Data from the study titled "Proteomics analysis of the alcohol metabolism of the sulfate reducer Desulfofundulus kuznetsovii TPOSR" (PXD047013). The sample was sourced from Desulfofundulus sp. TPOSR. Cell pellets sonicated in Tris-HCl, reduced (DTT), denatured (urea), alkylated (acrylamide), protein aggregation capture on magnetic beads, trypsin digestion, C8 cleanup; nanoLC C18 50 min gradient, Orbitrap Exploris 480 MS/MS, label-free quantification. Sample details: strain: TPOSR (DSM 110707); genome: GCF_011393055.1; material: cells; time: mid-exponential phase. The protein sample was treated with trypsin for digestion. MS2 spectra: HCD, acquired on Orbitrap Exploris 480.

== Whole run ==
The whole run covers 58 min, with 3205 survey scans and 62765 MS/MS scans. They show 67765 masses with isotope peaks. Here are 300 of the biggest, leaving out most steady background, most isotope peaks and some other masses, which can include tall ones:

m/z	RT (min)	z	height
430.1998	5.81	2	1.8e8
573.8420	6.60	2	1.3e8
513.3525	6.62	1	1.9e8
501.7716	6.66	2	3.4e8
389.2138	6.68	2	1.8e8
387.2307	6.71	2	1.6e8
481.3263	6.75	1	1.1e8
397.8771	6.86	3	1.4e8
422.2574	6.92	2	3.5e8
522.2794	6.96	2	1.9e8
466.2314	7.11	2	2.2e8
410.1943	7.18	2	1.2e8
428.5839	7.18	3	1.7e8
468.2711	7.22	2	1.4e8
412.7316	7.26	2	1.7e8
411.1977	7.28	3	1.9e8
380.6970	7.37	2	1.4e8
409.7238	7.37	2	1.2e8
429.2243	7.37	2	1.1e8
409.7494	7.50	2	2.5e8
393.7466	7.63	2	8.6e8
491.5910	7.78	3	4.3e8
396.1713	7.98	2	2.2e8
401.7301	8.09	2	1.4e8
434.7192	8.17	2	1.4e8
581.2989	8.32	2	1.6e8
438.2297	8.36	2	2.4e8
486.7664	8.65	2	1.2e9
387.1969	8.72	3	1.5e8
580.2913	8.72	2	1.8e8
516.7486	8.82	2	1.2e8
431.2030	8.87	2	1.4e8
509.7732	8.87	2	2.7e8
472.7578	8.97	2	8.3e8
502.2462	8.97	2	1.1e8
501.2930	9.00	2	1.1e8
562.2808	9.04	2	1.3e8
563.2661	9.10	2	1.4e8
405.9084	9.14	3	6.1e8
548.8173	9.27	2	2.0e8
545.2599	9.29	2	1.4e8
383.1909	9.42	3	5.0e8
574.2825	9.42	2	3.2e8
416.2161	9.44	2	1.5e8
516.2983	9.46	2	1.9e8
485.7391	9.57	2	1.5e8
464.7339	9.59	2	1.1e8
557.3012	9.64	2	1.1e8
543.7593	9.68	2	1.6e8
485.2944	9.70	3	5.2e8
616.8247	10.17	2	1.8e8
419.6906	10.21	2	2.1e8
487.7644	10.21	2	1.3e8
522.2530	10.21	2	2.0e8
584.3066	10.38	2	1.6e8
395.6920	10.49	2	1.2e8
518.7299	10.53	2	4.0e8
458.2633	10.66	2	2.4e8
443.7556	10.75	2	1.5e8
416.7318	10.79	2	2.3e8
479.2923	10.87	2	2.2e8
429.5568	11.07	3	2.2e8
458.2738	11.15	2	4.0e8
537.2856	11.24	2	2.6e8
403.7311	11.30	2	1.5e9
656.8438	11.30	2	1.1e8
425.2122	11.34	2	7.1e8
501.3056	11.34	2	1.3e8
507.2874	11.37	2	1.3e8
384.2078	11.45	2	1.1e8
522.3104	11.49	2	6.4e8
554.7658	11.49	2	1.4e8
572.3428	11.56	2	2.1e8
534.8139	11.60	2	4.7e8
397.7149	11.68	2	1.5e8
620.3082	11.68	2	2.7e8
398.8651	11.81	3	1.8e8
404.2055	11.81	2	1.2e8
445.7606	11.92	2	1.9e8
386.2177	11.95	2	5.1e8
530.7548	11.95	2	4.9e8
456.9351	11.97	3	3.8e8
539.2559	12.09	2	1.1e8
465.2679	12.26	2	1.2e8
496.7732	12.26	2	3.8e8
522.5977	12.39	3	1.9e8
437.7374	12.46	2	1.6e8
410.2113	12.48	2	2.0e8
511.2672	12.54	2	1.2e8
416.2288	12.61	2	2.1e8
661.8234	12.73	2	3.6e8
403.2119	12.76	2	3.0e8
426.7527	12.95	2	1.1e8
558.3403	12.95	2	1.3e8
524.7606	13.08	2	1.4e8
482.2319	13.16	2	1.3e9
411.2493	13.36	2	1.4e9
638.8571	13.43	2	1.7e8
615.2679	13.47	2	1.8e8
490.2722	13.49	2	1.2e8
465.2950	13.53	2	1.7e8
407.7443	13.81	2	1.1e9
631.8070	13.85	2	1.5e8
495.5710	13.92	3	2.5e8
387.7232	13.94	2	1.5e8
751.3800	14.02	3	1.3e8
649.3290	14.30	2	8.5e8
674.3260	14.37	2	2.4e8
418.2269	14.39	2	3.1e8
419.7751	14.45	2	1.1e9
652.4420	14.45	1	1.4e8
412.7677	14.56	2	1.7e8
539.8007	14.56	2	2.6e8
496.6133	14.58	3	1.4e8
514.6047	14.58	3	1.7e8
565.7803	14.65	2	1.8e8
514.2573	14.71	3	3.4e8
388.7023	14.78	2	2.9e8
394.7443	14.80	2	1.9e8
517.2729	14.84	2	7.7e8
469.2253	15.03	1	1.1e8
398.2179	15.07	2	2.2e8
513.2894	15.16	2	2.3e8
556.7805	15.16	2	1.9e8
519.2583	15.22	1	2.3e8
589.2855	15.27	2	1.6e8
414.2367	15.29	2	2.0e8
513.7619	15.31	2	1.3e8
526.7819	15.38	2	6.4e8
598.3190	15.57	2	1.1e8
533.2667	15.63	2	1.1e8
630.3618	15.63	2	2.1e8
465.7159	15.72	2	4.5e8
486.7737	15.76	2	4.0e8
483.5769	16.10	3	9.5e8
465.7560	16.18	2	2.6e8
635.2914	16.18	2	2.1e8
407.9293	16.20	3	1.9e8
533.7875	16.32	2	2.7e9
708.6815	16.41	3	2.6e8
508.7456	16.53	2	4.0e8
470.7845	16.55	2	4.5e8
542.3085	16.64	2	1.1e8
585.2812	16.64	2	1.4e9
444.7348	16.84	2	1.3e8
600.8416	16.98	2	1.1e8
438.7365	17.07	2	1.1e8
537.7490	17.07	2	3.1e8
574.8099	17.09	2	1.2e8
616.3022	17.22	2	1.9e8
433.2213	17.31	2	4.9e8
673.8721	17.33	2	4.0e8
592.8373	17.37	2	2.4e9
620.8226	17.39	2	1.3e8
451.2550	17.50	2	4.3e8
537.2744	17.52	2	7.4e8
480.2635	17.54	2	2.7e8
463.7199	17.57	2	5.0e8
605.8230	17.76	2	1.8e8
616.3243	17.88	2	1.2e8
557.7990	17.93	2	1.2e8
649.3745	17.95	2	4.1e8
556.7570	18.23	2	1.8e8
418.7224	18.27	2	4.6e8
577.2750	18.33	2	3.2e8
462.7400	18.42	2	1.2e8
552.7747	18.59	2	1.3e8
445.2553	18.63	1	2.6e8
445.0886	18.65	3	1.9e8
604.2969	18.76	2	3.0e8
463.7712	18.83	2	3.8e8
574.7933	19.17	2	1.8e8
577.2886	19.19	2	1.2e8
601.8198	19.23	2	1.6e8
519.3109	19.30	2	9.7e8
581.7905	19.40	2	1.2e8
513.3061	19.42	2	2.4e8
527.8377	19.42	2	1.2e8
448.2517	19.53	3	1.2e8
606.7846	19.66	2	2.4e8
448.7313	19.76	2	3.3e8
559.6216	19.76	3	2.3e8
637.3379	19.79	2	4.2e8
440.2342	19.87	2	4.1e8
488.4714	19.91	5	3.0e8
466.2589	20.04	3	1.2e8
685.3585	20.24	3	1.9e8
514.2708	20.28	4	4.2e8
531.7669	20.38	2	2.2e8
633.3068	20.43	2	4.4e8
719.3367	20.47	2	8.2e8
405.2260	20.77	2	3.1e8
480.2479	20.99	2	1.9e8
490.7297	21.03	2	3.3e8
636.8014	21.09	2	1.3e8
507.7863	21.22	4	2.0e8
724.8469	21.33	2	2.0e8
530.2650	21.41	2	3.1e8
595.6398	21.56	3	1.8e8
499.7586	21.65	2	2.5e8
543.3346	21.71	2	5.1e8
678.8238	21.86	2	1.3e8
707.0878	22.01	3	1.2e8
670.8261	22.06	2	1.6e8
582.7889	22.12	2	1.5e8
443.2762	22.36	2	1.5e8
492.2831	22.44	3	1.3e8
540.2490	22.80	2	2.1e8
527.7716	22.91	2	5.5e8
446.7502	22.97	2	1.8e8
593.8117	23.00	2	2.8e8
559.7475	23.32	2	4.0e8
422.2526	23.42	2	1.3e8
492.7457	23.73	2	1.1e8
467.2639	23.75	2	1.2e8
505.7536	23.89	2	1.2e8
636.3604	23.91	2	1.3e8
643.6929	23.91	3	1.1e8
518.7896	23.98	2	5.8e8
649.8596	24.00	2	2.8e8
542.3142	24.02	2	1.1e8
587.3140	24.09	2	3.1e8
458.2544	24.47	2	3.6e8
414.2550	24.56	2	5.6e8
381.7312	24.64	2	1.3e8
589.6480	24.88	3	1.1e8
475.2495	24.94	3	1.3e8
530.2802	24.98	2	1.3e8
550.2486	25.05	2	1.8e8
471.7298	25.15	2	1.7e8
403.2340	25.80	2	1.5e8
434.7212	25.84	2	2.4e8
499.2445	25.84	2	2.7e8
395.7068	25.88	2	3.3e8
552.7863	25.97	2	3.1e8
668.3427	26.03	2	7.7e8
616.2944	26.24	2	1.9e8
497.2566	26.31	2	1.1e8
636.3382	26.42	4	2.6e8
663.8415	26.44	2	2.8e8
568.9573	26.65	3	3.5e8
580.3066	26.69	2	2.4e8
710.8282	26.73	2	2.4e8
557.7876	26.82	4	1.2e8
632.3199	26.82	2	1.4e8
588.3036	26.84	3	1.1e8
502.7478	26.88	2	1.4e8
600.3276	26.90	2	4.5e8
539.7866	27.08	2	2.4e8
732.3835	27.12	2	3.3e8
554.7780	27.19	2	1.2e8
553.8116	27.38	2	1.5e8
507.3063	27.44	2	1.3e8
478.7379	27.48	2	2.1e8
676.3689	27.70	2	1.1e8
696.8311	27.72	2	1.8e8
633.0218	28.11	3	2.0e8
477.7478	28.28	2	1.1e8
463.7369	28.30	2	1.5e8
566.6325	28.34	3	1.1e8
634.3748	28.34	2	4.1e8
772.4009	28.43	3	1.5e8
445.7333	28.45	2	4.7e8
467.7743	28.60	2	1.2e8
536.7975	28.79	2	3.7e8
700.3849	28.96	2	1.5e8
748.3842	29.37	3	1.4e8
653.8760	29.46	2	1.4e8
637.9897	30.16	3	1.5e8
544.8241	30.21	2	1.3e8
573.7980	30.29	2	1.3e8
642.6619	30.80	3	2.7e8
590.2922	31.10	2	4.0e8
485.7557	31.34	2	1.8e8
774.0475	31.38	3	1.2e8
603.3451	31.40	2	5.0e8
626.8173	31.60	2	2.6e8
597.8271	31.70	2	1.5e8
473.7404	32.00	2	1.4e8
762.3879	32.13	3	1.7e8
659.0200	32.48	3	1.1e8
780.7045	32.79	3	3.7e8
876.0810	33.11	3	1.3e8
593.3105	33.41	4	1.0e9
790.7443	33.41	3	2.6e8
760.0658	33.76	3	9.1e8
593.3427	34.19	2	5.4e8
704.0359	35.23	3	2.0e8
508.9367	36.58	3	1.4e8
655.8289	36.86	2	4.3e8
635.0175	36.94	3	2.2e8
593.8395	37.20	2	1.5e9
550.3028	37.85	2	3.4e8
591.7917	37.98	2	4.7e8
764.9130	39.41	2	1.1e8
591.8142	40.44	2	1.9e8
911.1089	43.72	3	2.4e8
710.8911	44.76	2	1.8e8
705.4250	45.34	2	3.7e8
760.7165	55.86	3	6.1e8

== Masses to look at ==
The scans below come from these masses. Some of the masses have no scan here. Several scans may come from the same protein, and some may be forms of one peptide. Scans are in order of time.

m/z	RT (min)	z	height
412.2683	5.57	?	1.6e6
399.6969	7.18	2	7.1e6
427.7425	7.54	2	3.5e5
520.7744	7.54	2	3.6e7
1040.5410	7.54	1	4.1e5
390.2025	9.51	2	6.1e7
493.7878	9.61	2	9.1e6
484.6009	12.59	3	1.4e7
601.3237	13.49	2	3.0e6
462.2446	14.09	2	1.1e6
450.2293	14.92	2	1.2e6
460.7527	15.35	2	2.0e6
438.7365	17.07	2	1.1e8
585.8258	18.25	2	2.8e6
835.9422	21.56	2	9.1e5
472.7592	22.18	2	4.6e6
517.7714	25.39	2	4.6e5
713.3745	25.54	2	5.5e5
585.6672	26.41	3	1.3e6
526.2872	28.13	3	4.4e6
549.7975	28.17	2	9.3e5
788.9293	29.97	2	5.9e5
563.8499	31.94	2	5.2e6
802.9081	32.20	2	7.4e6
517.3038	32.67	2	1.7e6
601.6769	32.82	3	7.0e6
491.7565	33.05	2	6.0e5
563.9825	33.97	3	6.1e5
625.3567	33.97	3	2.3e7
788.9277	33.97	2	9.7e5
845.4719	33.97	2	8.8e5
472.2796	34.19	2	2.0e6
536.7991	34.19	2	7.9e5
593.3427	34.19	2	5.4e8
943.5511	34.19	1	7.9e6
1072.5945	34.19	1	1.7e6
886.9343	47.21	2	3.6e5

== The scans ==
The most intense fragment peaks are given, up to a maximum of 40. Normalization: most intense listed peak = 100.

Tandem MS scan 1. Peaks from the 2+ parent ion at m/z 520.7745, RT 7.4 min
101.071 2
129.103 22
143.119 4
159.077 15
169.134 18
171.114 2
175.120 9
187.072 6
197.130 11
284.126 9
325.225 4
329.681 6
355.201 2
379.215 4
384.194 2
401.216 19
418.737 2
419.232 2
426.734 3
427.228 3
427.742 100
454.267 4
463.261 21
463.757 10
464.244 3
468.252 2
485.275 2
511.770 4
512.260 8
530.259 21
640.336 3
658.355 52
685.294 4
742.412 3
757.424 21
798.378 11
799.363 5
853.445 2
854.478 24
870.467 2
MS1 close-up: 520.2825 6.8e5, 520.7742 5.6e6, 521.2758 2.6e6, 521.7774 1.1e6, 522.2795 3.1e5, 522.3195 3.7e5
What each peak is: a2 at 159.077, PV-28 internal at 169.134, y1 at 175.120, b2 at 187.072, PV internal at 197.130, b3 at 284.126, PVK internal at 325.225, y5^2 at 329.681, KEP internal at 355.201, y6^2 at 379.215, y3-17 at 384.194, y3 at 401.216, y7-18^2 at 418.737, y7-17^2 at 419.232, y7^2 at 427.742, PVKE internal at 454.267, y8^2 at 463.261, precursor-18^2 at 511.770, precursor-17^2 at 512.260, y4 at 530.259, b6 at 640.336, y5 at 658.355, y6 at 757.424, y7 at 854.478
Candidate: DAPVKEPER - 99%
From: Aldehyde:ferredoxin oxidoreductase (SAMN02745219_01163, A0A1M6EA57, Desulfofundulus thermosubterraneus)

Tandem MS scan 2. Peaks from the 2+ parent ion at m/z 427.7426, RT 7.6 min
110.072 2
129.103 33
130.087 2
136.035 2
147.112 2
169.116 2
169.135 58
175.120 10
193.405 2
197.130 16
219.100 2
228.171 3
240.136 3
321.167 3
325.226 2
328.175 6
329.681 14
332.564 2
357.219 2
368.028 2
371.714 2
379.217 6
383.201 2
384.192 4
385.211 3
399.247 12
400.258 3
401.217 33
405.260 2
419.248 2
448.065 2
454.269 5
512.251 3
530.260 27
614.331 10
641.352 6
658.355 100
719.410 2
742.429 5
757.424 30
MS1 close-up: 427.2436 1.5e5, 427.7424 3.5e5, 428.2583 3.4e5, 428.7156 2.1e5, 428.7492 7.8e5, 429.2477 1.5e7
Relative to scan 1, the neutral mass is about 186.06 Da lighter. The two peak together, so the shorter may have broken off the longer in the ion source. Shared peaks include scan 1's y1, y3, y4, y5, y5^2, y6 and y6^2. Shifted by that mass: scan 1's b6 to 454.269 (b4 here).
What each peak is: a2 at 169.135, y1 at 175.120, b2 at 197.130, VK internal at 228.171, y5-17^2 at 321.167, b3 at 325.226, y5^2 at 329.681, y6^2 at 379.217, y3-17 at 384.192, y3 at 401.217, b4 at 454.269, y4-18 at 512.251, y4 at 530.260, y5 at 658.355, y6 at 757.424
Candidate: PVKEPER - 98%
From: Aldehyde:ferredoxin oxidoreductase (SAMN02745219_01163, A0A1M6EA57, Desulfofundulus thermosubterraneus)

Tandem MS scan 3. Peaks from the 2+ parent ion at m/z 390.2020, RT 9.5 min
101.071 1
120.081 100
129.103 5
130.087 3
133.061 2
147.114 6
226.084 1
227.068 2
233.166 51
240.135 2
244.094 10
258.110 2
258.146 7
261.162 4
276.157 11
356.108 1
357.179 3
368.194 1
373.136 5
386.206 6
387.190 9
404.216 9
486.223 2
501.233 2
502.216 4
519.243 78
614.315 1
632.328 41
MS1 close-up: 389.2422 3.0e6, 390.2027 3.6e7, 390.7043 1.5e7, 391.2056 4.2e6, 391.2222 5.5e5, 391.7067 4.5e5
What each peak is: immonium F at 120.081, y1-18 at 129.103, y1-17 at 130.087, y1 at 147.114, a2 at 233.166, DAG internal at 244.094, AGE internal at 258.110, y2-18 at 258.146, b2 at 261.162, y2 at 276.157, LDAG internal at 357.179, DAGE internal at 373.136, y4-18 at 386.206, y4-17 at 387.190, y4 at 404.216, y5-18 at 501.233, y5-17 at 502.216, y5 at 519.243, y6-18 at 614.315, y6 at 632.328
Candidate: FLDAGEK - 99%
From: RNA helicase (GFC01_16980, A0A6N7IWH7, Desulfofundulus thermobenzoicus)

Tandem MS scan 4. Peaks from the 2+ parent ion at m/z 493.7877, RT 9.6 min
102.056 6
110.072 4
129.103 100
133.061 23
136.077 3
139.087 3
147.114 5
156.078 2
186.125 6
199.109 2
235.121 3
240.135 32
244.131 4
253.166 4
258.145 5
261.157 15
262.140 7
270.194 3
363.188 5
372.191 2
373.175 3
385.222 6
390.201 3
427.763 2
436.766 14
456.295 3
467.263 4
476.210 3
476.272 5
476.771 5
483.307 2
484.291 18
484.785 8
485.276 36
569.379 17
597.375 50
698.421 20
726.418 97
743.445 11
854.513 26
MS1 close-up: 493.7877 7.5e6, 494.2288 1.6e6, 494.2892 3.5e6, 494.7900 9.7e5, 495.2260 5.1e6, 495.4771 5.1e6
What each peak is: immonium E at 102.056, y1-18 at 129.103, y1 at 147.114, b2-18 at 240.135, y2-17 at 244.131, b2 at 258.145, y2 at 261.157, b4-18 at 467.263, y4-18 at 484.291, precursor-18^2 at 484.785, b4 at 485.276, a6 at 698.421, b6 at 726.418
Candidate: KELNQLNK - 40%
From: RNA helicase (GFC01_16980, A0A6N7IWH7, Desulfofundulus thermobenzoicus), if the peptide is right

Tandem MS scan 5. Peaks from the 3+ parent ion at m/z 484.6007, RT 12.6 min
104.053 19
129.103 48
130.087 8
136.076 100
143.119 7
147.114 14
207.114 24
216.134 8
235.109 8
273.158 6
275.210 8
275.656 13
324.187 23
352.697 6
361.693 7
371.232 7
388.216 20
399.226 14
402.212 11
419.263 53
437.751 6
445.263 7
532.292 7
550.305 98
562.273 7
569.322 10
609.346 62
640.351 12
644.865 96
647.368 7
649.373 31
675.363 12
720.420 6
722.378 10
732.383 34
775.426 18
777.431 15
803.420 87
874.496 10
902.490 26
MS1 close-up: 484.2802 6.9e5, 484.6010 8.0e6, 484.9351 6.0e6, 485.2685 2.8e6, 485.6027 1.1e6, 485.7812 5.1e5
What each peak is: immonium M at 104.053, y1-18 at 129.103, y1-17 at 130.087, immonium Y at 136.076, y1 at 147.114, a2 at 207.114, SK internal at 216.134, b2 at 235.109, GSK internal at 273.158, y2 at 275.210, y5^2 at 275.656, b9^2 at 402.212, y4 at 419.263, y5-18 at 532.292, y5 at 550.305, b6 at 562.273, y13^2 at 609.346, y14^2 at 644.865, a7 at 647.368, y6 at 649.373, b7 at 675.363, b8 at 732.383, a9 at 775.426, y8 at 777.431, b9 at 803.420, a10 at 874.496, b10 at 902.490
Candidate: YAGRGGLGAVMGSKK - 99%
From: Aldehyde:ferredoxin oxidoreductase (SAMN02745219_01163, A0A1M6EA57, Desulfofundulus thermosubterraneus)

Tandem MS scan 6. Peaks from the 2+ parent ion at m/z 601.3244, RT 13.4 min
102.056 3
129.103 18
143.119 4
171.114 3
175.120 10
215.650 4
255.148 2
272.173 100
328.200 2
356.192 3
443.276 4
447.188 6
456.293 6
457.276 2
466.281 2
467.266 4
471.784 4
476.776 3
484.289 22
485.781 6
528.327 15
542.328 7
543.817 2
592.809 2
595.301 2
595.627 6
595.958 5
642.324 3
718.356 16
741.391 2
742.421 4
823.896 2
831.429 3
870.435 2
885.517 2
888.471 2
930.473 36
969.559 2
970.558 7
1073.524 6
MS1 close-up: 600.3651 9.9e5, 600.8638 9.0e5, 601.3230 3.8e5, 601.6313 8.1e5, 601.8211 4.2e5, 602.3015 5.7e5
What each peak is: GI-28 internal at 143.119, GI internal at 171.114, y1 at 175.120, y2-17 at 255.148, y2 at 272.173, GQGI internal at 356.192, PAYD internal at 447.188, a5 at 456.293, b5-18 at 466.281, b5-17 at 467.266, b5 at 484.289, precursor-17^2 at 592.809, y6 at 718.356, y7 at 831.429, y8 at 888.471, b9 at 930.473
Candidate: KGQGIPAYDPR - 99%
From: Aldehyde:ferredoxin oxidoreductase (SAMN02745219_01163, A0A1M6EA57, Desulfofundulus thermosubterraneus)

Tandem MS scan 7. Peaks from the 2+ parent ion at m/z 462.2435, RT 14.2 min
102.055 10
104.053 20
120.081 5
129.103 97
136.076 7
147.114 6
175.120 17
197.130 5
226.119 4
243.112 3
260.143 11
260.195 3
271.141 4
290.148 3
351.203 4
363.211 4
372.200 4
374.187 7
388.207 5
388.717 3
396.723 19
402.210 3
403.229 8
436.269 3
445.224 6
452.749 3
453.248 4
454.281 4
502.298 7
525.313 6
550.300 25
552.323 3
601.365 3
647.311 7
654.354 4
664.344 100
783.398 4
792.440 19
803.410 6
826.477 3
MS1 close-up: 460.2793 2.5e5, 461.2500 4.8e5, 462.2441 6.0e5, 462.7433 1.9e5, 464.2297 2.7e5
What each peak is: immonium M at 104.053, immonium F at 120.081, y1 at 175.120, b2 at 260.143, y2 at 290.148, b3 at 374.187, y6-17^2 at 388.207, y6^2 at 396.723, y3 at 403.229, y4 at 550.300, y5-17 at 647.311, y5 at 664.344, y6 at 792.440
Candidate: MKNFIDR - 99%
From: Flavodoxin family protein (GFC01_00905, A0A6N7ILK0, Desulfofundulus thermobenzoicus)

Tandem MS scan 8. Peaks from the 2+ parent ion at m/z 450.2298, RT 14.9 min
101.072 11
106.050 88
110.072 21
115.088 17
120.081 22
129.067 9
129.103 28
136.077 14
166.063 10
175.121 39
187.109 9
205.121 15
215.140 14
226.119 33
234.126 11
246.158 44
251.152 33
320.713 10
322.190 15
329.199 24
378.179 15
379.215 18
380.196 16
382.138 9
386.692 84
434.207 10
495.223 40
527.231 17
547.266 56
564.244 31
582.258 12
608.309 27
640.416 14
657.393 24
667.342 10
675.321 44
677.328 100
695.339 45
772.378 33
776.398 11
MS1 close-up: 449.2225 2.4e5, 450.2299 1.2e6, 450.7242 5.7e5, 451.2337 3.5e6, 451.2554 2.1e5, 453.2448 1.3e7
What each peak is: y1 at 106.050, immonium H at 110.072, y2-18 at 187.109, y2 at 205.121, b2 at 251.152, b3 at 380.196, HED internal at 382.138, b4 at 495.223, b5 at 608.309, a6 at 667.342, b6-18 at 677.328, b6 at 695.339, b7-18 at 776.398
Candidate: IHEDLSVS - 99%
From: Ribose-phosphate pyrophosphokinase (prs, A0A1M6CUL5, Desulfofundulus thermosubterraneus)

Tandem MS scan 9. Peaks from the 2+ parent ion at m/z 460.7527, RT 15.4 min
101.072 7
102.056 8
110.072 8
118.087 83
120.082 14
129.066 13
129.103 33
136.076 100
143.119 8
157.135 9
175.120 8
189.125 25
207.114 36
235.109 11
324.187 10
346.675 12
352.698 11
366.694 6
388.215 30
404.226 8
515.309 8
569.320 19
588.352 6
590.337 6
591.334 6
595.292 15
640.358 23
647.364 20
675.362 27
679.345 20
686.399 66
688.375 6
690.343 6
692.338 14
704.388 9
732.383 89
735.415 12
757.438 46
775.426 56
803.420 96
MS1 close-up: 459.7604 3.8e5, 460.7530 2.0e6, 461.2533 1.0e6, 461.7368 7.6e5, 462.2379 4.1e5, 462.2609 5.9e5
Compared with scan 5, the neutral mass is about 531.29 Da lighter. The peaks in common include scan 5's b2, b7, b8 and b9. Shifted by that mass: that scan's y6 to 118.087 (y1 here).
What each peak is: AG-28 internal at 101.072, y1 at 118.087, AG internal at 129.066, immonium Y at 136.076, y2 at 189.125, a2 at 207.114, b2 at 235.109, b8^2 at 366.694, a7 at 647.364, b7 at 675.362, y8 at 686.399, a8 at 704.388, b8 at 732.383, y9 at 757.438, a9 at 775.426, b9 at 803.420
Candidate: YAGRGGLGAV - 98%
From: Aldehyde:ferredoxin oxidoreductase (SAMN02745219_01163, A0A1M6EA57, Desulfofundulus thermosubterraneus)

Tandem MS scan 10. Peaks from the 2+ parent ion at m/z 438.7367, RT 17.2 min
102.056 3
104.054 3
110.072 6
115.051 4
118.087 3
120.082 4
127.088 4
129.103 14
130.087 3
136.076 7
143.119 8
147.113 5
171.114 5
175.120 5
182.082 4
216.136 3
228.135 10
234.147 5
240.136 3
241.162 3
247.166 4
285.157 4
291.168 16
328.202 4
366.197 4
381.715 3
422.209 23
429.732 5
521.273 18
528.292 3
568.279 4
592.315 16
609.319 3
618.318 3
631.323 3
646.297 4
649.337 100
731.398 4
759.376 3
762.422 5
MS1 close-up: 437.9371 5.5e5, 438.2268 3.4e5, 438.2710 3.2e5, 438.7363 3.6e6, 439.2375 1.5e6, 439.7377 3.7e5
What each peak is: immonium M at 104.054, b2 at 115.051, y1-18 at 129.103, y1-17 at 130.087, GL-28 internal at 143.119, y1 at 147.113, GL internal at 171.114, y2-18 at 216.136, b3 at 228.135, y2 at 234.147, b4 at 285.157, y3 at 291.168, y8^2 at 381.715, y4 at 422.209, precursor-18^2 at 429.732, y5 at 521.273, y6 at 592.315, y7-18 at 631.323, y7 at 649.337, y8 at 762.422
Candidate: GGLGAVMGSK - 99%
From: Aldehyde:ferredoxin oxidoreductase (SAMN02745219_01163, A0A1M6EA57, Desulfofundulus thermosubterraneus)

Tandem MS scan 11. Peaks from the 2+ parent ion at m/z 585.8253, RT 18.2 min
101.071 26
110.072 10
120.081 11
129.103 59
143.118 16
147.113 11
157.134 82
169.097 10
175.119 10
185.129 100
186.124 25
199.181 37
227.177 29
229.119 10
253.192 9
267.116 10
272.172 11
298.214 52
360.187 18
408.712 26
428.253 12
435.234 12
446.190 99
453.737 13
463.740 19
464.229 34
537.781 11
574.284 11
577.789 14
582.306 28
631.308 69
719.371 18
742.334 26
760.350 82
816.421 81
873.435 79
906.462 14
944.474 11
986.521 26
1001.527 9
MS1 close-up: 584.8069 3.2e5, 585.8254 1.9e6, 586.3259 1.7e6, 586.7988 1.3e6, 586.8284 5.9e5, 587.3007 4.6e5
What each peak is: a2 at 157.134, PA internal at 169.097, b2 at 185.129, GK internal at 186.124, II-28 internal at 199.181, II internal at 227.177, b3 at 298.214, LEGK internal at 428.253, y5 at 446.190, y6 at 574.284, y7 at 631.308, y8-18 at 742.334, y8 at 760.350, y9 at 873.435, y10 at 986.521
Candidate: AIILEGKPAGSD - 99%
From: Aldehyde:ferredoxin oxidoreductase (SAMN02745219_01163, A0A1M6EA57, Desulfofundulus thermosubterraneus)

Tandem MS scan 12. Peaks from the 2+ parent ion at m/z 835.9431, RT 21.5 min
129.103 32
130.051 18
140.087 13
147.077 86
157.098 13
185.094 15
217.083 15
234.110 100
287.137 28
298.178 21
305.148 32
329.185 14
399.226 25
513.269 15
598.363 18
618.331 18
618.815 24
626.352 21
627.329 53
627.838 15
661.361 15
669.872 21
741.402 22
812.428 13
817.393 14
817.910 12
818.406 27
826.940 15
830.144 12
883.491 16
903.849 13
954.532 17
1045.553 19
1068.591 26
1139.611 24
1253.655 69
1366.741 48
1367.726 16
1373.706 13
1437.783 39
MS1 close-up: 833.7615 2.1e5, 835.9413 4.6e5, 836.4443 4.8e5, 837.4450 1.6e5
What each peak is: y1-17 at 130.051, y1 at 147.077, a2 at 157.098, b2 at 185.094, y2-17 at 217.083, y2 at 234.110, y3-18 at 287.137, b3 at 298.178, y3 at 305.148, KEA internal at 329.185, b4 at 399.226, b6 at 513.269, a7 at 598.363, b14-18^2 at 618.331, b14-17^2 at 618.815, b7 at 626.352, b14^2 at 627.329, precursor-18^2 at 826.940, b9 at 883.491, b10 at 954.532, b12 at 1139.611, b14 at 1253.655, b15 at 1366.741, y15 at 1373.706, b16 at 1437.783
Candidate: SPLTGGIKEANAGGIASQ - 99%
From: Aldehyde:ferredoxin oxidoreductase (SAMN02745219_01163, A0A1M6EA57, Desulfofundulus thermosubterraneus)

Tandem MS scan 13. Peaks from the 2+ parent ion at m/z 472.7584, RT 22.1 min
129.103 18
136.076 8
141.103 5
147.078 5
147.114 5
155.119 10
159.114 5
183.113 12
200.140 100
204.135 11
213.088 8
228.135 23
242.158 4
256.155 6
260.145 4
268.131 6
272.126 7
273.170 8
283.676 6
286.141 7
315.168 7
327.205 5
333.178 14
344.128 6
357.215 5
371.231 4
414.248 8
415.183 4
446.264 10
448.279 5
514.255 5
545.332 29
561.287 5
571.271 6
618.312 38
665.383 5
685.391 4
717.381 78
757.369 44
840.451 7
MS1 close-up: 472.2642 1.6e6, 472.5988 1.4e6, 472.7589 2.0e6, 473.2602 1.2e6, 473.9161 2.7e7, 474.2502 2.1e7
What each peak is: y1-18 at 129.103, y1 at 147.114, a2 at 200.140, y2 at 204.135, b2 at 228.135, VGD internal at 272.126, GDI internal at 286.141, y3-18 at 315.168, b3 at 327.205, y3 at 333.178, GDIE internal at 415.183, y4 at 446.264, y5 at 561.287, y6 at 618.312, y7 at 717.381
Candidate: NIVGDIEGK - 99%
From: Ribose-phosphate pyrophosphokinase (prs, A0A1M6CUL5, Desulfofundulus thermosubterraneus)

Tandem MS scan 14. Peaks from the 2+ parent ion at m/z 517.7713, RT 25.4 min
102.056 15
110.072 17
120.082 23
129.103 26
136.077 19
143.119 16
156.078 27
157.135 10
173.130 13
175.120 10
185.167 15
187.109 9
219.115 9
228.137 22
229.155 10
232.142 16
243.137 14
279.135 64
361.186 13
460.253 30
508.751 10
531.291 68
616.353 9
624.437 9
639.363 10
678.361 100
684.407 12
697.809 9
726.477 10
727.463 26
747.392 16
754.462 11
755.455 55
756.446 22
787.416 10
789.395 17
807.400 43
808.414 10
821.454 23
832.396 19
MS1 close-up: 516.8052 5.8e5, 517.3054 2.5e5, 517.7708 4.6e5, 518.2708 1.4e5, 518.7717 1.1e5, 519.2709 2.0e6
What each peak is: immonium E at 102.056, immonium F at 120.082, y1 at 175.120, b3 at 228.137, y2 at 232.142, y3 at 361.186, y4 at 460.253, y5 at 531.291, y6 at 678.361, y7-18 at 789.395, y7 at 807.400
Candidate: GGLEFAVEGR - 99%
From: Wadjet protein JetD C-terminal domain-containing protein (SAMN02745219_02382, A0A1M6INT8, Desulfofundulus thermosubterraneus)

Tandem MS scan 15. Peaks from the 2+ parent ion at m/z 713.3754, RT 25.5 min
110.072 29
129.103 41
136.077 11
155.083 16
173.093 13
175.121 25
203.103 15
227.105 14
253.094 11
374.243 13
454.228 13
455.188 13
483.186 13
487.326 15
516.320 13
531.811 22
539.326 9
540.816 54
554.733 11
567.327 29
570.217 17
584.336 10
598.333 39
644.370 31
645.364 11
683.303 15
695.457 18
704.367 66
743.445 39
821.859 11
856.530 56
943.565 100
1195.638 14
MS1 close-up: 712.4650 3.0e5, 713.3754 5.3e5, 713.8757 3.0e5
What each peak is: immonium H at 110.072, y1 at 175.121, a2 at 203.103, DH internal at 253.094, a4 at 455.188, b4 at 483.186, y4 at 516.320, y9-18^2 at 531.811, y9^2 at 540.816, b5 at 570.217, y10^2 at 598.333, y5 at 644.370, b6 at 683.303, precursor-18^2 at 704.367, y6 at 743.445, y7 at 856.530, y8 at 943.565, y10 at 1195.638
Candidate: TEDHSLVQELVR - 99%
From: Protein phosphatase (SAMN02745219_00462, A0A1M6BP43, Desulfofundulus thermosubterraneus)

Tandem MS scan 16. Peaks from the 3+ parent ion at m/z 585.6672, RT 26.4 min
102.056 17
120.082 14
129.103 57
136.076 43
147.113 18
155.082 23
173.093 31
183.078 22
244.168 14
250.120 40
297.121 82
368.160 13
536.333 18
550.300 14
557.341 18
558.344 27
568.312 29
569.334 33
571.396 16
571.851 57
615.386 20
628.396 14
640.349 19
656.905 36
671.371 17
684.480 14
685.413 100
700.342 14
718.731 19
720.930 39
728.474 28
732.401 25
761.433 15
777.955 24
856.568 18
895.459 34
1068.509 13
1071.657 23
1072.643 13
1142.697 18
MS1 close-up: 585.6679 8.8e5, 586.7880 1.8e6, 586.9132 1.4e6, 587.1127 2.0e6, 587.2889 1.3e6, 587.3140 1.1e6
What each peak is: a1 at 102.056, y1-18 at 129.103, y1 at 147.113, a2 at 173.093, b2-18 at 183.078, b3-18 at 297.121, b4-18 at 368.160, y10^2 at 536.333, y11^2 at 571.851, y6 at 615.386, y12^2 at 628.396, y13^2 at 656.905, y14^2 at 685.413, y15^2 at 720.930, y7 at 728.474, y16^2 at 777.955, y8 at 856.568, y10 at 1071.657, y11 at 1142.697
Candidate: EANAGGIASQKLANLGIK - 99%
From: Aldehyde:ferredoxin oxidoreductase (SAMN02745219_01163, A0A1M6EA57, Desulfofundulus thermosubterraneus)

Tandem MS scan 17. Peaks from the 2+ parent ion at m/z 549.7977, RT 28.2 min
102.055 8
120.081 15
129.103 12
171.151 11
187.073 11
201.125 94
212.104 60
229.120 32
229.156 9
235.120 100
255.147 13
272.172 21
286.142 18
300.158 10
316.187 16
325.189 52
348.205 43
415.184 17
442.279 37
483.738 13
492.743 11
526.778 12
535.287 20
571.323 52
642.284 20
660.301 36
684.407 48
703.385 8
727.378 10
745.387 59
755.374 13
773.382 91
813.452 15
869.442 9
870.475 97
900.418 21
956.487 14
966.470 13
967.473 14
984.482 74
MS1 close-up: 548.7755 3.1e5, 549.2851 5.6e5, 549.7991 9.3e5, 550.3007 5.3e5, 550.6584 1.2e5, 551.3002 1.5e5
What each peak is: immonium E at 102.055, a2 at 201.125, b2 at 229.120, y2-17 at 255.147, y2 at 272.172, b3 at 286.142, LGE internal at 300.158, b4 at 415.184, y4 at 442.279, y5 at 571.323, y6 at 684.407, y7 at 813.452, y8 at 870.475
Candidate: DLGEIEGIPR - 99%
From: Hydroxylamine reductase (hcp, A0A1M6IQ41, Desulfofundulus thermosubterraneus)

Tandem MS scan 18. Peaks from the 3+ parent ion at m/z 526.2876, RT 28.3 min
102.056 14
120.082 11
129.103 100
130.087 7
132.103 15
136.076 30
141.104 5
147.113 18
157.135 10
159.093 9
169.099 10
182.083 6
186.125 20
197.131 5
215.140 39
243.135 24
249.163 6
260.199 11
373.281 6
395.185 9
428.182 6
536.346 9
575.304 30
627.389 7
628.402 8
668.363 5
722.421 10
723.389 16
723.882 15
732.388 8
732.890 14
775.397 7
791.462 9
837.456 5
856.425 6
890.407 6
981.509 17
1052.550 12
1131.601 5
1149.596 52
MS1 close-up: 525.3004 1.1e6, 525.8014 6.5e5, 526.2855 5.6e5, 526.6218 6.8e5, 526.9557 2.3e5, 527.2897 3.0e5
What each peak is: immonium E at 102.056, y1-18 at 129.103, y1-17 at 130.087, immonium Y at 136.076, PA-28 internal at 141.104, y1 at 147.113, immonium W at 159.093, PA internal at 169.099, GK internal at 186.125, a2 at 215.140, b2 at 243.135, y2 at 260.199, y3 at 373.281, PAGSD internal at 428.182, y4 at 536.346, y10^2 at 575.304, y5 at 722.421, y13^2 at 732.388, y13^2 isotope at 732.890, y6 at 837.456, y8 at 981.509, y9 at 1052.550, y10-18 at 1131.601, y10 at 1149.596
Candidate: LEGKPAGSDWYLLK - 99%
From: Aldehyde:ferredoxin oxidoreductase (SAMN02745219_01163, A0A1M6EA57, Desulfofundulus thermosubterraneus)

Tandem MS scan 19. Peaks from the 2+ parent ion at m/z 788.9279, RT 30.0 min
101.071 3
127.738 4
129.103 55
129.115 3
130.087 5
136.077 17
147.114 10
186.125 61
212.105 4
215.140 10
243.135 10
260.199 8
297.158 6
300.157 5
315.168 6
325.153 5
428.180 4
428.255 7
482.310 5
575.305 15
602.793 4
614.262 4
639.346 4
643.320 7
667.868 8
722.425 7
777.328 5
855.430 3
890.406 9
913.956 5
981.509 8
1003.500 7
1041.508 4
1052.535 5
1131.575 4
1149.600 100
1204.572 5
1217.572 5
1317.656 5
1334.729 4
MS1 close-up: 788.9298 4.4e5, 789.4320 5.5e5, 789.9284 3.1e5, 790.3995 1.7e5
Same neutral mass as scan 18, at another charge, but 2 min later. The peaks in common include scan 18's b2, y1, y2, y5, y8, y9, y10 and y10^2.
What each peak is: y1-18 at 129.103, y1-17 at 130.087, immonium Y at 136.077, y1 at 147.114, GK internal at 186.125, a2 at 215.140, b2 at 243.135, y2 at 260.199, EGK-18 internal at 297.158, b3 at 300.157, EGK internal at 315.168, PAGSD internal at 428.180, b4 at 428.255, y10^2 at 575.305, b11^2 at 602.793, PAGSDW internal at 614.262, y11^2 at 639.346, y12^2 at 667.868, y5 at 722.425, b9 at 855.430, y8 at 981.509, b10 at 1041.508, y9 at 1052.535, y10-18 at 1131.575, y10 at 1149.600, b11 at 1204.572, b12 at 1317.656, y12 at 1334.729
Candidate: LEGKPAGSDWYLLK - 99%
From: Aldehyde:ferredoxin oxidoreductase (SAMN02745219_01163, A0A1M6EA57, Desulfofundulus thermosubterraneus)

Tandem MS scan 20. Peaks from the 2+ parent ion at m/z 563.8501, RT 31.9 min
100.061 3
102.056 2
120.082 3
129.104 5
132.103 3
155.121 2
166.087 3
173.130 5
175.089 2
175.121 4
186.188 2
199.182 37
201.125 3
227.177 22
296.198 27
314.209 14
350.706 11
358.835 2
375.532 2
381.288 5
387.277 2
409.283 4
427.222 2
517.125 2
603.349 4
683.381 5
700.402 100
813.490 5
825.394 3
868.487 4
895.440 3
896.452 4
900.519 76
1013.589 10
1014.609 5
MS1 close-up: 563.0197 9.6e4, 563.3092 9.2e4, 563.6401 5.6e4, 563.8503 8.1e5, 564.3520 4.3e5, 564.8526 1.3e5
What each peak is: immonium E at 102.056, LS-28 internal at 173.130, y1 at 175.121, a2 at 199.182, LS internal at 201.125, b2 at 227.177, b3-18 at 296.198, b3 at 314.209, y6^2 at 350.706, y3 at 387.277, b4-18 at 409.283, IPSE internal at 427.222, y5 at 603.349, y6-17 at 683.381, y6 at 700.402, y7 at 813.490, y8 at 900.519
Candidate: ILSIPSELVR - 99%
From: Fe2+ transport system protein FeoA (SAMN02745219_02511, A0A1M6J5B6, Desulfofundulus thermosubterraneus)

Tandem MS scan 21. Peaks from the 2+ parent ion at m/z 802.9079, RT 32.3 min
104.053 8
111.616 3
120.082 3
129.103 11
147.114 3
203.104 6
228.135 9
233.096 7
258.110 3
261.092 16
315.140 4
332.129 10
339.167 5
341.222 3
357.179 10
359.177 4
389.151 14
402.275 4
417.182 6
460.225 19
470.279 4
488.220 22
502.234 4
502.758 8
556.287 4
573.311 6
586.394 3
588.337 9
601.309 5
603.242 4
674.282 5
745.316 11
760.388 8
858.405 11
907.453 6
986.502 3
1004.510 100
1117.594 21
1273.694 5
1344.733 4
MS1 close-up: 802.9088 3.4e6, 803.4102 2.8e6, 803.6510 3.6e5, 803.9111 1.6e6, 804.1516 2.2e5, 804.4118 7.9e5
What each peak is: immonium M at 104.053, immonium F at 120.082, y1-18 at 129.103, y1 at 147.114, AGV internal at 228.135, a2 at 233.096, EAG internal at 258.110, b2 at 261.092, b3 at 332.129, AGVI internal at 341.222, EAGV internal at 357.179, b4 at 389.151, y4 at 402.275, PFGD internal at 417.182, a5 at 460.225, b5 at 488.220, y10^2 at 502.758, a6 at 573.311, y6 at 588.337, b6 at 601.309, PFGDGE internal at 603.242, y8 at 760.388, y9 at 907.453, y10-18 at 986.502, y10 at 1004.510, y11 at 1117.594, y13 at 1273.694, y14 at 1344.733
Candidate: MEAGVIPFGDGEAAIK - 99%
From: Aldehyde:ferredoxin oxidoreductase (SAMN02745219_01163, A0A1M6EA57, Desulfofundulus thermosubterraneus)

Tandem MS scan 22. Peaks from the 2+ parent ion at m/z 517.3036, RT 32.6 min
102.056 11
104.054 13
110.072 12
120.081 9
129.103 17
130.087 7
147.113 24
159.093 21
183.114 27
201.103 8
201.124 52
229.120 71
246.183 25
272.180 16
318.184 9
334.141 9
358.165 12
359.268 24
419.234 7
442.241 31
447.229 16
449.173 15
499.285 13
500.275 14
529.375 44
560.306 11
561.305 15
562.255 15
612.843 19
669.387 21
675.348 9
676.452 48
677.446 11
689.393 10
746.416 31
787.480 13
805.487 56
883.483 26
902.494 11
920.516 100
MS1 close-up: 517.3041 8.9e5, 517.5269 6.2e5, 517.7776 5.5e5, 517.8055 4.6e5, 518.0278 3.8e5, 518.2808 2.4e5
What each peak is: immonium E at 102.056, immonium F at 120.081, y1-18 at 129.103, y1-17 at 130.087, y1 at 147.113, a2 at 201.124, b2 at 229.120, y2 at 246.183, FGL internal at 318.184, EFG internal at 334.141, b3 at 358.165, y3 at 359.268, EFGL internal at 447.229, DEFG internal at 449.173, y5 at 529.375, b5 at 562.255, b6 at 675.348, y6 at 676.452, y7-18 at 787.480, y7 at 805.487, y8 at 920.516
Candidate: LDEFGLIVK - 99%
From: Putative Mg2+ transporter-C (MgtC) family protein (SAMN02745219_00302, A0A1M6B487, Desulfofundulus thermosubterraneus)

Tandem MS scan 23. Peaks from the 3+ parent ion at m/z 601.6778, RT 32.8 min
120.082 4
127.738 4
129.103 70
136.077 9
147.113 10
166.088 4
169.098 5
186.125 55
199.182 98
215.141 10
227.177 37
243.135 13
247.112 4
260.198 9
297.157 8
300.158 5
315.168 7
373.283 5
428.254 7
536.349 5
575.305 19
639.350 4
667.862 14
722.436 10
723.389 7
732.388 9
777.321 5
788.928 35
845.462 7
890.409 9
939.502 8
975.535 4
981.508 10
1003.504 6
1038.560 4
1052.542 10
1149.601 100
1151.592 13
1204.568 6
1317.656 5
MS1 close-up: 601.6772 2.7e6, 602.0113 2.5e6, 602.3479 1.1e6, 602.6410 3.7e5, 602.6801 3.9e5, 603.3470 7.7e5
Compared with scan 19, this peptide measures about 226.17 Da heavier. Recurring here: scan 19's y2, y5, y8, y9, y10, y10^2, y11^2 and y12^2.
What each peak is: y1-18 at 129.103, immonium Y at 136.077, y1 at 147.113, PA internal at 169.098, GK internal at 186.125, a2 at 199.182, LE-28 internal at 215.141, b2 at 227.177, LE internal at 243.135, y2 at 260.198, EGK-18 internal at 297.157, LEG internal at 300.158, EGK internal at 315.168, y3 at 373.283, LEGK internal at 428.254, y4 at 536.349, y10^2 at 575.305, y11^2 at 639.350, y12^2 at 667.862, y5 at 722.436, y13-18^2 at 723.389, y13^2 at 732.388, y14^2 at 788.928, y15^2 at 845.462, y8 at 981.508, y9 at 1052.542, y10 at 1149.601
Candidate: IILEGKPAGSDWYLLK - 99%
From: Aldehyde:ferredoxin oxidoreductase (SAMN02745219_01163, A0A1M6EA57, Desulfofundulus thermosubterraneus)

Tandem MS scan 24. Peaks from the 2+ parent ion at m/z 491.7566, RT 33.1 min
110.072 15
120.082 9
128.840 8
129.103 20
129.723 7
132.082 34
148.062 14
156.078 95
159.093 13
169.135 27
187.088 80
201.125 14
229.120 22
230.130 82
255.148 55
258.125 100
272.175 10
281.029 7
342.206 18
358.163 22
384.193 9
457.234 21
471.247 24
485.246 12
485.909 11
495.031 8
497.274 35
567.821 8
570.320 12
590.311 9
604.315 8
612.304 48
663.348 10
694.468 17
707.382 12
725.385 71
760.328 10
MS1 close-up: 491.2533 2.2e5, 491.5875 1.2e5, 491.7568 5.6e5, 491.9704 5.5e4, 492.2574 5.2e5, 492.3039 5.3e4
What each peak is: immonium H at 110.072, y1 at 156.078, immonium W at 159.093, ID-28 internal at 201.125, ID internal at 229.120, a2 at 230.130, y2 at 255.148, b2 at 258.125, IDL internal at 342.206, DLE internal at 358.163, y3 at 384.193, DLEV internal at 457.234, IDLE internal at 471.247, y4 at 497.274, y5 at 612.304, y6-18 at 707.382, y6 at 725.385
Candidate: AWIDLEVH - 99%
From: Nuclease SbcCD subunit D (sbcD, A0A1M6H9T6, Desulfofundulus thermosubterraneus)

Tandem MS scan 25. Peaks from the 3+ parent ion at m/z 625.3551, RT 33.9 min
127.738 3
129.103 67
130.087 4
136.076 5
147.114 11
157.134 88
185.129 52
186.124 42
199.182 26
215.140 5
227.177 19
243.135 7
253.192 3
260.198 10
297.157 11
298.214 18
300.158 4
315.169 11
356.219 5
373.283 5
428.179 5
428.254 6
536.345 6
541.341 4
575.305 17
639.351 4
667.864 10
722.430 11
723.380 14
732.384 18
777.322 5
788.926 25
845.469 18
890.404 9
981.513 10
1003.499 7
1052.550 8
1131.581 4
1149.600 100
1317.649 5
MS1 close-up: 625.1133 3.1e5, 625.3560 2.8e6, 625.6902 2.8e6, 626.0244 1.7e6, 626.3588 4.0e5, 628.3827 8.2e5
Compared with scan 23, the neutral mass is about 71.03 Da heavier. The peaks in common include scan 23's y9, y10, y10^2, y11^2, y12^2, y13^2, y14^2 and y15^2. Shifted by that mass: that scan's b2 to 298.214 (b3 here).
What each peak is: y1-18 at 129.103, y1-17 at 130.087, immonium Y at 136.076, y1 at 147.114, a2 at 157.134, b2 at 185.129, GK internal at 186.124, II-28 internal at 199.182, LE-28 internal at 215.140, II internal at 227.177, LE internal at 243.135, y2 at 260.198, EGK-18 internal at 297.157, b3 at 298.214, LEG internal at 300.158, EGK internal at 315.169, ILE internal at 356.219, y3 at 373.283, PAGSD internal at 428.179, LEGK internal at 428.254, y4 at 536.345, y10^2 at 575.305, y11^2 at 639.351, y12^2 at 667.864, y5 at 722.430, y13-18^2 at 723.380, y13^2 at 732.384, y14^2 at 788.926, y15^2 at 845.469, y8 at 981.513, y9 at 1052.550, y10-18 at 1131.581, y10 at 1149.600
Candidate: AIILEGKPAGSDWYLLK - 99%
From: Aldehyde:ferredoxin oxidoreductase (SAMN02745219_01163, A0A1M6EA57, Desulfofundulus thermosubterraneus)

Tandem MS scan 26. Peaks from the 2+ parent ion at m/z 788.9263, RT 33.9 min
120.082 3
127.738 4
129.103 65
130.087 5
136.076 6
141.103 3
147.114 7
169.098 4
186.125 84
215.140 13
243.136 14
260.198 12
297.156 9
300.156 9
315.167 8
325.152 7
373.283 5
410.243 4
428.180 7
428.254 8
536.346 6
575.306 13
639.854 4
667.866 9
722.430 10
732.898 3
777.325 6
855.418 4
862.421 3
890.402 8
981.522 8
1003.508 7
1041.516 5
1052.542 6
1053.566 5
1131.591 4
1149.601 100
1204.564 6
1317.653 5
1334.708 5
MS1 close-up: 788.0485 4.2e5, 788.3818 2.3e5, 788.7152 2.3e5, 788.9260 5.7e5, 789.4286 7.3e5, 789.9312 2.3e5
The same neutral mass as scan 18, at another charge, but 6 min later. The peaks in common include that scan's y2, y3, y4, y5, y8, y9, y10 and y10^2.
What each peak is: y1-18 at 129.103, y1-17 at 130.087, immonium Y at 136.076, PA-28 internal at 141.103, y1 at 147.114, PA internal at 169.098, GK internal at 186.125, a2 at 215.140, b2 at 243.136, y2 at 260.198, EGK-18 internal at 297.156, b3 at 300.156, EGK internal at 315.167, y3 at 373.283, b4-18 at 410.243, PAGSD internal at 428.180, b4 at 428.254, y4 at 536.346, y10^2 at 575.306, y12^2 at 667.866, y5 at 722.430, b9 at 855.418, y8 at 981.522, b10 at 1041.516, y9 at 1052.542, y10-18 at 1131.591, y10 at 1149.601, b11 at 1204.564, b12 at 1317.653, y12 at 1334.708
Candidate: LEGKPAGSDWYLLK - 99%
From: Aldehyde:ferredoxin oxidoreductase (SAMN02745219_01163, A0A1M6EA57, Desulfofundulus thermosubterraneus)

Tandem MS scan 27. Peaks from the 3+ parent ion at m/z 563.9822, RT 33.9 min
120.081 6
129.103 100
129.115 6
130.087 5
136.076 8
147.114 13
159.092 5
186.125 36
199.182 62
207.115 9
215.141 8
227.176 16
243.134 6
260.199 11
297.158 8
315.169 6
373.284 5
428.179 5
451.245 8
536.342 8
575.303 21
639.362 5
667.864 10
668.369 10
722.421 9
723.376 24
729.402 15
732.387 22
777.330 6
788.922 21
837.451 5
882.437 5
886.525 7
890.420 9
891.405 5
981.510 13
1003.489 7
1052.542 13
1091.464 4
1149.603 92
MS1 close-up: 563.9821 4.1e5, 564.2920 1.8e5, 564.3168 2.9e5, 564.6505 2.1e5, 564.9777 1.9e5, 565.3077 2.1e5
Against scan 19, this peptide measures about 113.08 Da heavier. Shared peaks include that scan's y1, y2, y5, y8, y9, y10, y10^2 and y12^2.
What each peak is: y1-18 at 129.103, y1-17 at 130.087, immonium Y at 136.076, y1 at 147.114, immonium W at 159.092, GK internal at 186.125, a2 at 199.182, LE-28 internal at 215.141, b2 at 227.176, LE internal at 243.134, y2 at 260.199, EGK-18 internal at 297.158, EGK internal at 315.169, y3 at 373.284, PAGSD internal at 428.179, y4 at 536.342, y10^2 at 575.303, y12^2 at 667.864, y12^2 isotope at 668.369, y5 at 722.421, y13-18^2 at 723.376, y13^2 at 732.387, y14^2 at 788.922, y6 at 837.451, y8 at 981.510, y9 at 1052.542, y10 at 1149.603
Candidate: ILEGKPAGSDWYLLK - 99%
From: Aldehyde:ferredoxin oxidoreductase (SAMN02745219_01163, A0A1M6EA57, Desulfofundulus thermosubterraneus)

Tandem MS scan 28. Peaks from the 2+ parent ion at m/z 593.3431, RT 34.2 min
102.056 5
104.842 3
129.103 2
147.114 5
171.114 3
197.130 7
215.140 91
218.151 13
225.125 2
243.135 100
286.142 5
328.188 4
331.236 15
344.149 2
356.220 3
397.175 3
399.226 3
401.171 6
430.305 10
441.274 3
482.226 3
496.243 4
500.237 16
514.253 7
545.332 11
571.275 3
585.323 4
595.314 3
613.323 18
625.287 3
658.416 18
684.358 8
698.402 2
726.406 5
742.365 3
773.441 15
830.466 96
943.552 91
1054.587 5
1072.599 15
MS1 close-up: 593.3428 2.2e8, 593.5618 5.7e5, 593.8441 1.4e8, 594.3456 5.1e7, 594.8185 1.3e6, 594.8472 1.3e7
What each peak is: immonium E at 102.056, y1-18 at 129.103, y1 at 147.114, IG internal at 171.114, a2 at 215.140, y2 at 218.151, b2-18 at 225.125, b2 at 243.135, IGD internal at 286.142, LDV internal at 328.188, y3 at 331.236, DLD internal at 344.149, b3 at 356.220, IGDL internal at 399.226, GDLD internal at 401.171, y4 at 430.305, LDVI internal at 441.274, y5 at 545.332, y6 at 658.416, y7 at 773.441, y8 at 830.466, y9 at 943.552, y10-18 at 1054.587, y10 at 1072.599
Candidate: LEIGDLDVIAK - 99%
From: Aldehyde:ferredoxin oxidoreductase (SAMN02745219_01163, A0A1M6EA57, Desulfofundulus thermosubterraneus)

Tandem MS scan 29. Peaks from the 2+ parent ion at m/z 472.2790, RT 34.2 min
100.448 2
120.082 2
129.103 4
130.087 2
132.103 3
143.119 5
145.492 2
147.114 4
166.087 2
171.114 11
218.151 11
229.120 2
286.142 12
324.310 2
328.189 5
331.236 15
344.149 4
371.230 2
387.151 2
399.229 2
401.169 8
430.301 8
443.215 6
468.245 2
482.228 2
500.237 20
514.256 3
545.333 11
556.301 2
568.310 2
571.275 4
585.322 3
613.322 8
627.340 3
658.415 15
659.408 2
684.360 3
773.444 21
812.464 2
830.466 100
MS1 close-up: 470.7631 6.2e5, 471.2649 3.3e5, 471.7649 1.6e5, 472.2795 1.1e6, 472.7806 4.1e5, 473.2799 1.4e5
Relative to scan 28, this peptide measures about 242.13 Da lighter. The two peak together, so the shorter may have broken off the longer in the ion source. Recurring here: that scan's y1, y2, y3, y4, y5, y6, y7 and y8.
What each peak is: y1-18 at 129.103, y1-17 at 130.087, a2 at 143.119, y1 at 147.114, b2 at 171.114, y2 at 218.151, DL internal at 229.120, b3 at 286.142, LDV internal at 328.189, y3 at 331.236, DLD internal at 344.149, a4 at 371.230, b4 at 399.229, GDLD internal at 401.169, y4 at 430.301, DLDV internal at 443.215, b5 at 514.256, y5 at 545.333, b6 at 613.322, y6 at 658.415, y7 at 773.444, y8 at 830.466
Candidate: IGDLDVIAK - 99%
From: Aldehyde:ferredoxin oxidoreductase (SAMN02745219_01163, A0A1M6EA57, Desulfofundulus thermosubterraneus)

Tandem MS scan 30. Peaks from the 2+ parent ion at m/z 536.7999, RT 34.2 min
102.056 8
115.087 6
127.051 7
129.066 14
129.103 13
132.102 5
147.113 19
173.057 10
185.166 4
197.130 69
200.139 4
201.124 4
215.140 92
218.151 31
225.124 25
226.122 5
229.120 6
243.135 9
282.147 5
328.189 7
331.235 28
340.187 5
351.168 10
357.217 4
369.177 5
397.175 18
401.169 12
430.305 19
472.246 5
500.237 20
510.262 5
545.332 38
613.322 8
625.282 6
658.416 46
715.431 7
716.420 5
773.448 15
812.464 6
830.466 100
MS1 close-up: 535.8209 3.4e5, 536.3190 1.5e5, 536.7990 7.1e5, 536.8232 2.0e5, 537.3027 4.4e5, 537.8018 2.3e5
Compared with scan 28, the neutral mass is about 113.09 Da lighter. The two peak together, so the shorter may have broken off the longer in the ion source. Recurring here: that scan's y1, y2, y3, y4, y5, y6, y7 and y8. Shifted by that mass: that scan's b3 to 243.135 (b2 here).
What each peak is: a1 at 102.056, y1-18 at 129.103, y1 at 147.113, GD internal at 173.057, y2-18 at 200.139, y2-17 at 201.124, a2 at 215.140, y2 at 218.151, b2-18 at 225.124, DL internal at 229.120, b2 at 243.135, b3-18 at 282.147, LDV internal at 328.189, y3 at 331.235, b4-18 at 397.175, GDLD internal at 401.169, y4 at 430.305, b5-18 at 510.262, y5 at 545.332, b6-18 at 625.282, y6 at 658.416, y7 at 773.448, y8 at 830.466
Candidate: EIGDLDVIAK - 99%
From: Aldehyde:ferredoxin oxidoreductase (SAMN02745219_01163, A0A1M6EA57, Desulfofundulus thermosubterraneus)

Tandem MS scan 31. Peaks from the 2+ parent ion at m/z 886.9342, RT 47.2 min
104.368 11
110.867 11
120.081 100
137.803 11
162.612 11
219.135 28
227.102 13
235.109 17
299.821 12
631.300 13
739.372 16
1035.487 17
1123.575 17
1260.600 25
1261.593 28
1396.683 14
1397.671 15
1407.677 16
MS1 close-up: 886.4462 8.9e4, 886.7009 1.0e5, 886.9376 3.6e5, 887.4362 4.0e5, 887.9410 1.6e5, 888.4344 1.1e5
What each peak is: immonium F at 120.081, y2 at 219.135, FS internal at 235.109, y6 at 739.372, y9 at 1123.575, b12 at 1260.600, b12 isotope at 1261.593, y12 at 1396.683, b13 at 1407.677
Candidate: AGFTSADDRLPEFFSL - 90%
From: Aldehyde:ferredoxin oxidoreductase (SAMN02745219_01163, A0A1M6EA57, Desulfofundulus thermosubterraneus)

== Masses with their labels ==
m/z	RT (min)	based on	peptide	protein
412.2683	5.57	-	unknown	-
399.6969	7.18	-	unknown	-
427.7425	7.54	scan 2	PVKEPER	Aldehyde:ferredoxin oxidoreductase (A0A1M6EA57)
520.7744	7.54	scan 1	DAPVKEPER	Aldehyde:ferredoxin oxidoreductase (A0A1M6EA57)
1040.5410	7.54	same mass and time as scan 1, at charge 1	DAPVKEPER	Aldehyde:ferredoxin oxidoreductase (A0A1M6EA57)
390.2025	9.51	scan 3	FLDAGEK	RNA helicase (A0A6N7IWH7)
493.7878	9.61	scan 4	KELNQLNK (only a guess)	RNA helicase (A0A6N7IWH7), if the peptide is right
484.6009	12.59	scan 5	YAGRGGLGAVMGSKK	Aldehyde:ferredoxin oxidoreductase (A0A1M6EA57)
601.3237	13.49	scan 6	KGQGIPAYDPR	Aldehyde:ferredoxin oxidoreductase (A0A1M6EA57)
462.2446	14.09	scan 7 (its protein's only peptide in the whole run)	MKNFIDR	Flavodoxin family protein (A0A6N7ILK0) (rests on one peptide)
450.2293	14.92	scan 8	IHEDLSVS	prs
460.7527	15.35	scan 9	YAGRGGLGAV	Aldehyde:ferredoxin oxidoreductase (A0A1M6EA57)
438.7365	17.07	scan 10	GGLGAVMGSK	Aldehyde:ferredoxin oxidoreductase (A0A1M6EA57)
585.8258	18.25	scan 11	AIILEGKPAGSD	Aldehyde:ferredoxin oxidoreductase (A0A1M6EA57)
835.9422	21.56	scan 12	SPLTGGIKEANAGGIASQ	Aldehyde:ferredoxin oxidoreductase (A0A1M6EA57)
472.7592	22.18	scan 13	NIVGDIEGK	prs
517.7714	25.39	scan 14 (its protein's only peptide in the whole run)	GGLEFAVEGR	Wadjet protein JetD C-terminal domain-containing protein (A0A1M6INT8) (rests on one peptide)
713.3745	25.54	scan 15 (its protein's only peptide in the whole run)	TEDHSLVQELVR	Protein phosphatase (A0A1M6BP43) (rests on one peptide)
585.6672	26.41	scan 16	EANAGGIASQKLANLGIK	Aldehyde:ferredoxin oxidoreductase (A0A1M6EA57)
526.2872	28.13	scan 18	LEGKPAGSDWYLLK	Aldehyde:ferredoxin oxidoreductase (A0A1M6EA57)
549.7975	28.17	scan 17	DLGEIEGIPR	hcp
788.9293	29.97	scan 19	LEGKPAGSDWYLLK	Aldehyde:ferredoxin oxidoreductase (A0A1M6EA57)
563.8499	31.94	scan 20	ILSIPSELVR	Fe2+ transport system protein FeoA (A0A1M6J5B6)
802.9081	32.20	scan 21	MEAGVIPFGDGEAAIK	Aldehyde:ferredoxin oxidoreductase (A0A1M6EA57)
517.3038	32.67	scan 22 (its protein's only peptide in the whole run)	LDEFGLIVK	Putative Mg2+ transporter-C (MgtC) family protein (A0A1M6B487) (rests on one peptide)
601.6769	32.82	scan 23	IILEGKPAGSDWYLLK	Aldehyde:ferredoxin oxidoreductase (A0A1M6EA57)
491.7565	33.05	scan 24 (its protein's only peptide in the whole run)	AWIDLEVH	sbcD (rests on one peptide)
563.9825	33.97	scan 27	ILEGKPAGSDWYLLK	Aldehyde:ferredoxin oxidoreductase (A0A1M6EA57)
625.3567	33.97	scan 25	AIILEGKPAGSDWYLLK	Aldehyde:ferredoxin oxidoreductase (A0A1M6EA57)
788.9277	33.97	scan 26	LEGKPAGSDWYLLK	Aldehyde:ferredoxin oxidoreductase (A0A1M6EA57)
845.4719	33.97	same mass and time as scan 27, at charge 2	ILEGKPAGSDWYLLK	Aldehyde:ferredoxin oxidoreductase (A0A1M6EA57)
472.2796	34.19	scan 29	IGDLDVIAK	Aldehyde:ferredoxin oxidoreductase (A0A1M6EA57)
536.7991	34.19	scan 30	EIGDLDVIAK	Aldehyde:ferredoxin oxidoreductase (A0A1M6EA57)
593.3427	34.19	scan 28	LEIGDLDVIAK	Aldehyde:ferredoxin oxidoreductase (A0A1M6EA57)
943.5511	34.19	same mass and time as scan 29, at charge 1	IGDLDVIAK	Aldehyde:ferredoxin oxidoreductase (A0A1M6EA57)
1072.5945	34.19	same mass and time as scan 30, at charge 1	EIGDLDVIAK	Aldehyde:ferredoxin oxidoreductase (A0A1M6EA57)
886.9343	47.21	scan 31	AGFTSADDRLPEFFSL	Aldehyde:ferredoxin oxidoreductase (A0A1M6EA57)

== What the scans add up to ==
- Scans 1, 2, 5, 6, 9, 10, 11, 12, 16, 18, 19, 21, 23, 25, 26, 27, 28, 29, 30 and 31: 18 peptides of Aldehyde:ferredoxin oxidoreductase (SAMN02745219_01163, A0A1M6EA57, Desulfofundulus thermosubterraneus). These scans cover residues 78-120, 184-198, 211-219, 330-340, 363-378, 413-423 and 538-553 of its 576 residues.
- Scans 8 and 13: 2 peptides of Ribose-phosphate pyrophosphokinase (prs, A0A1M6CUL5, Desulfofundulus thermosubterraneus). These scans cover residues 228-236 and 324-331 of its 335 residues.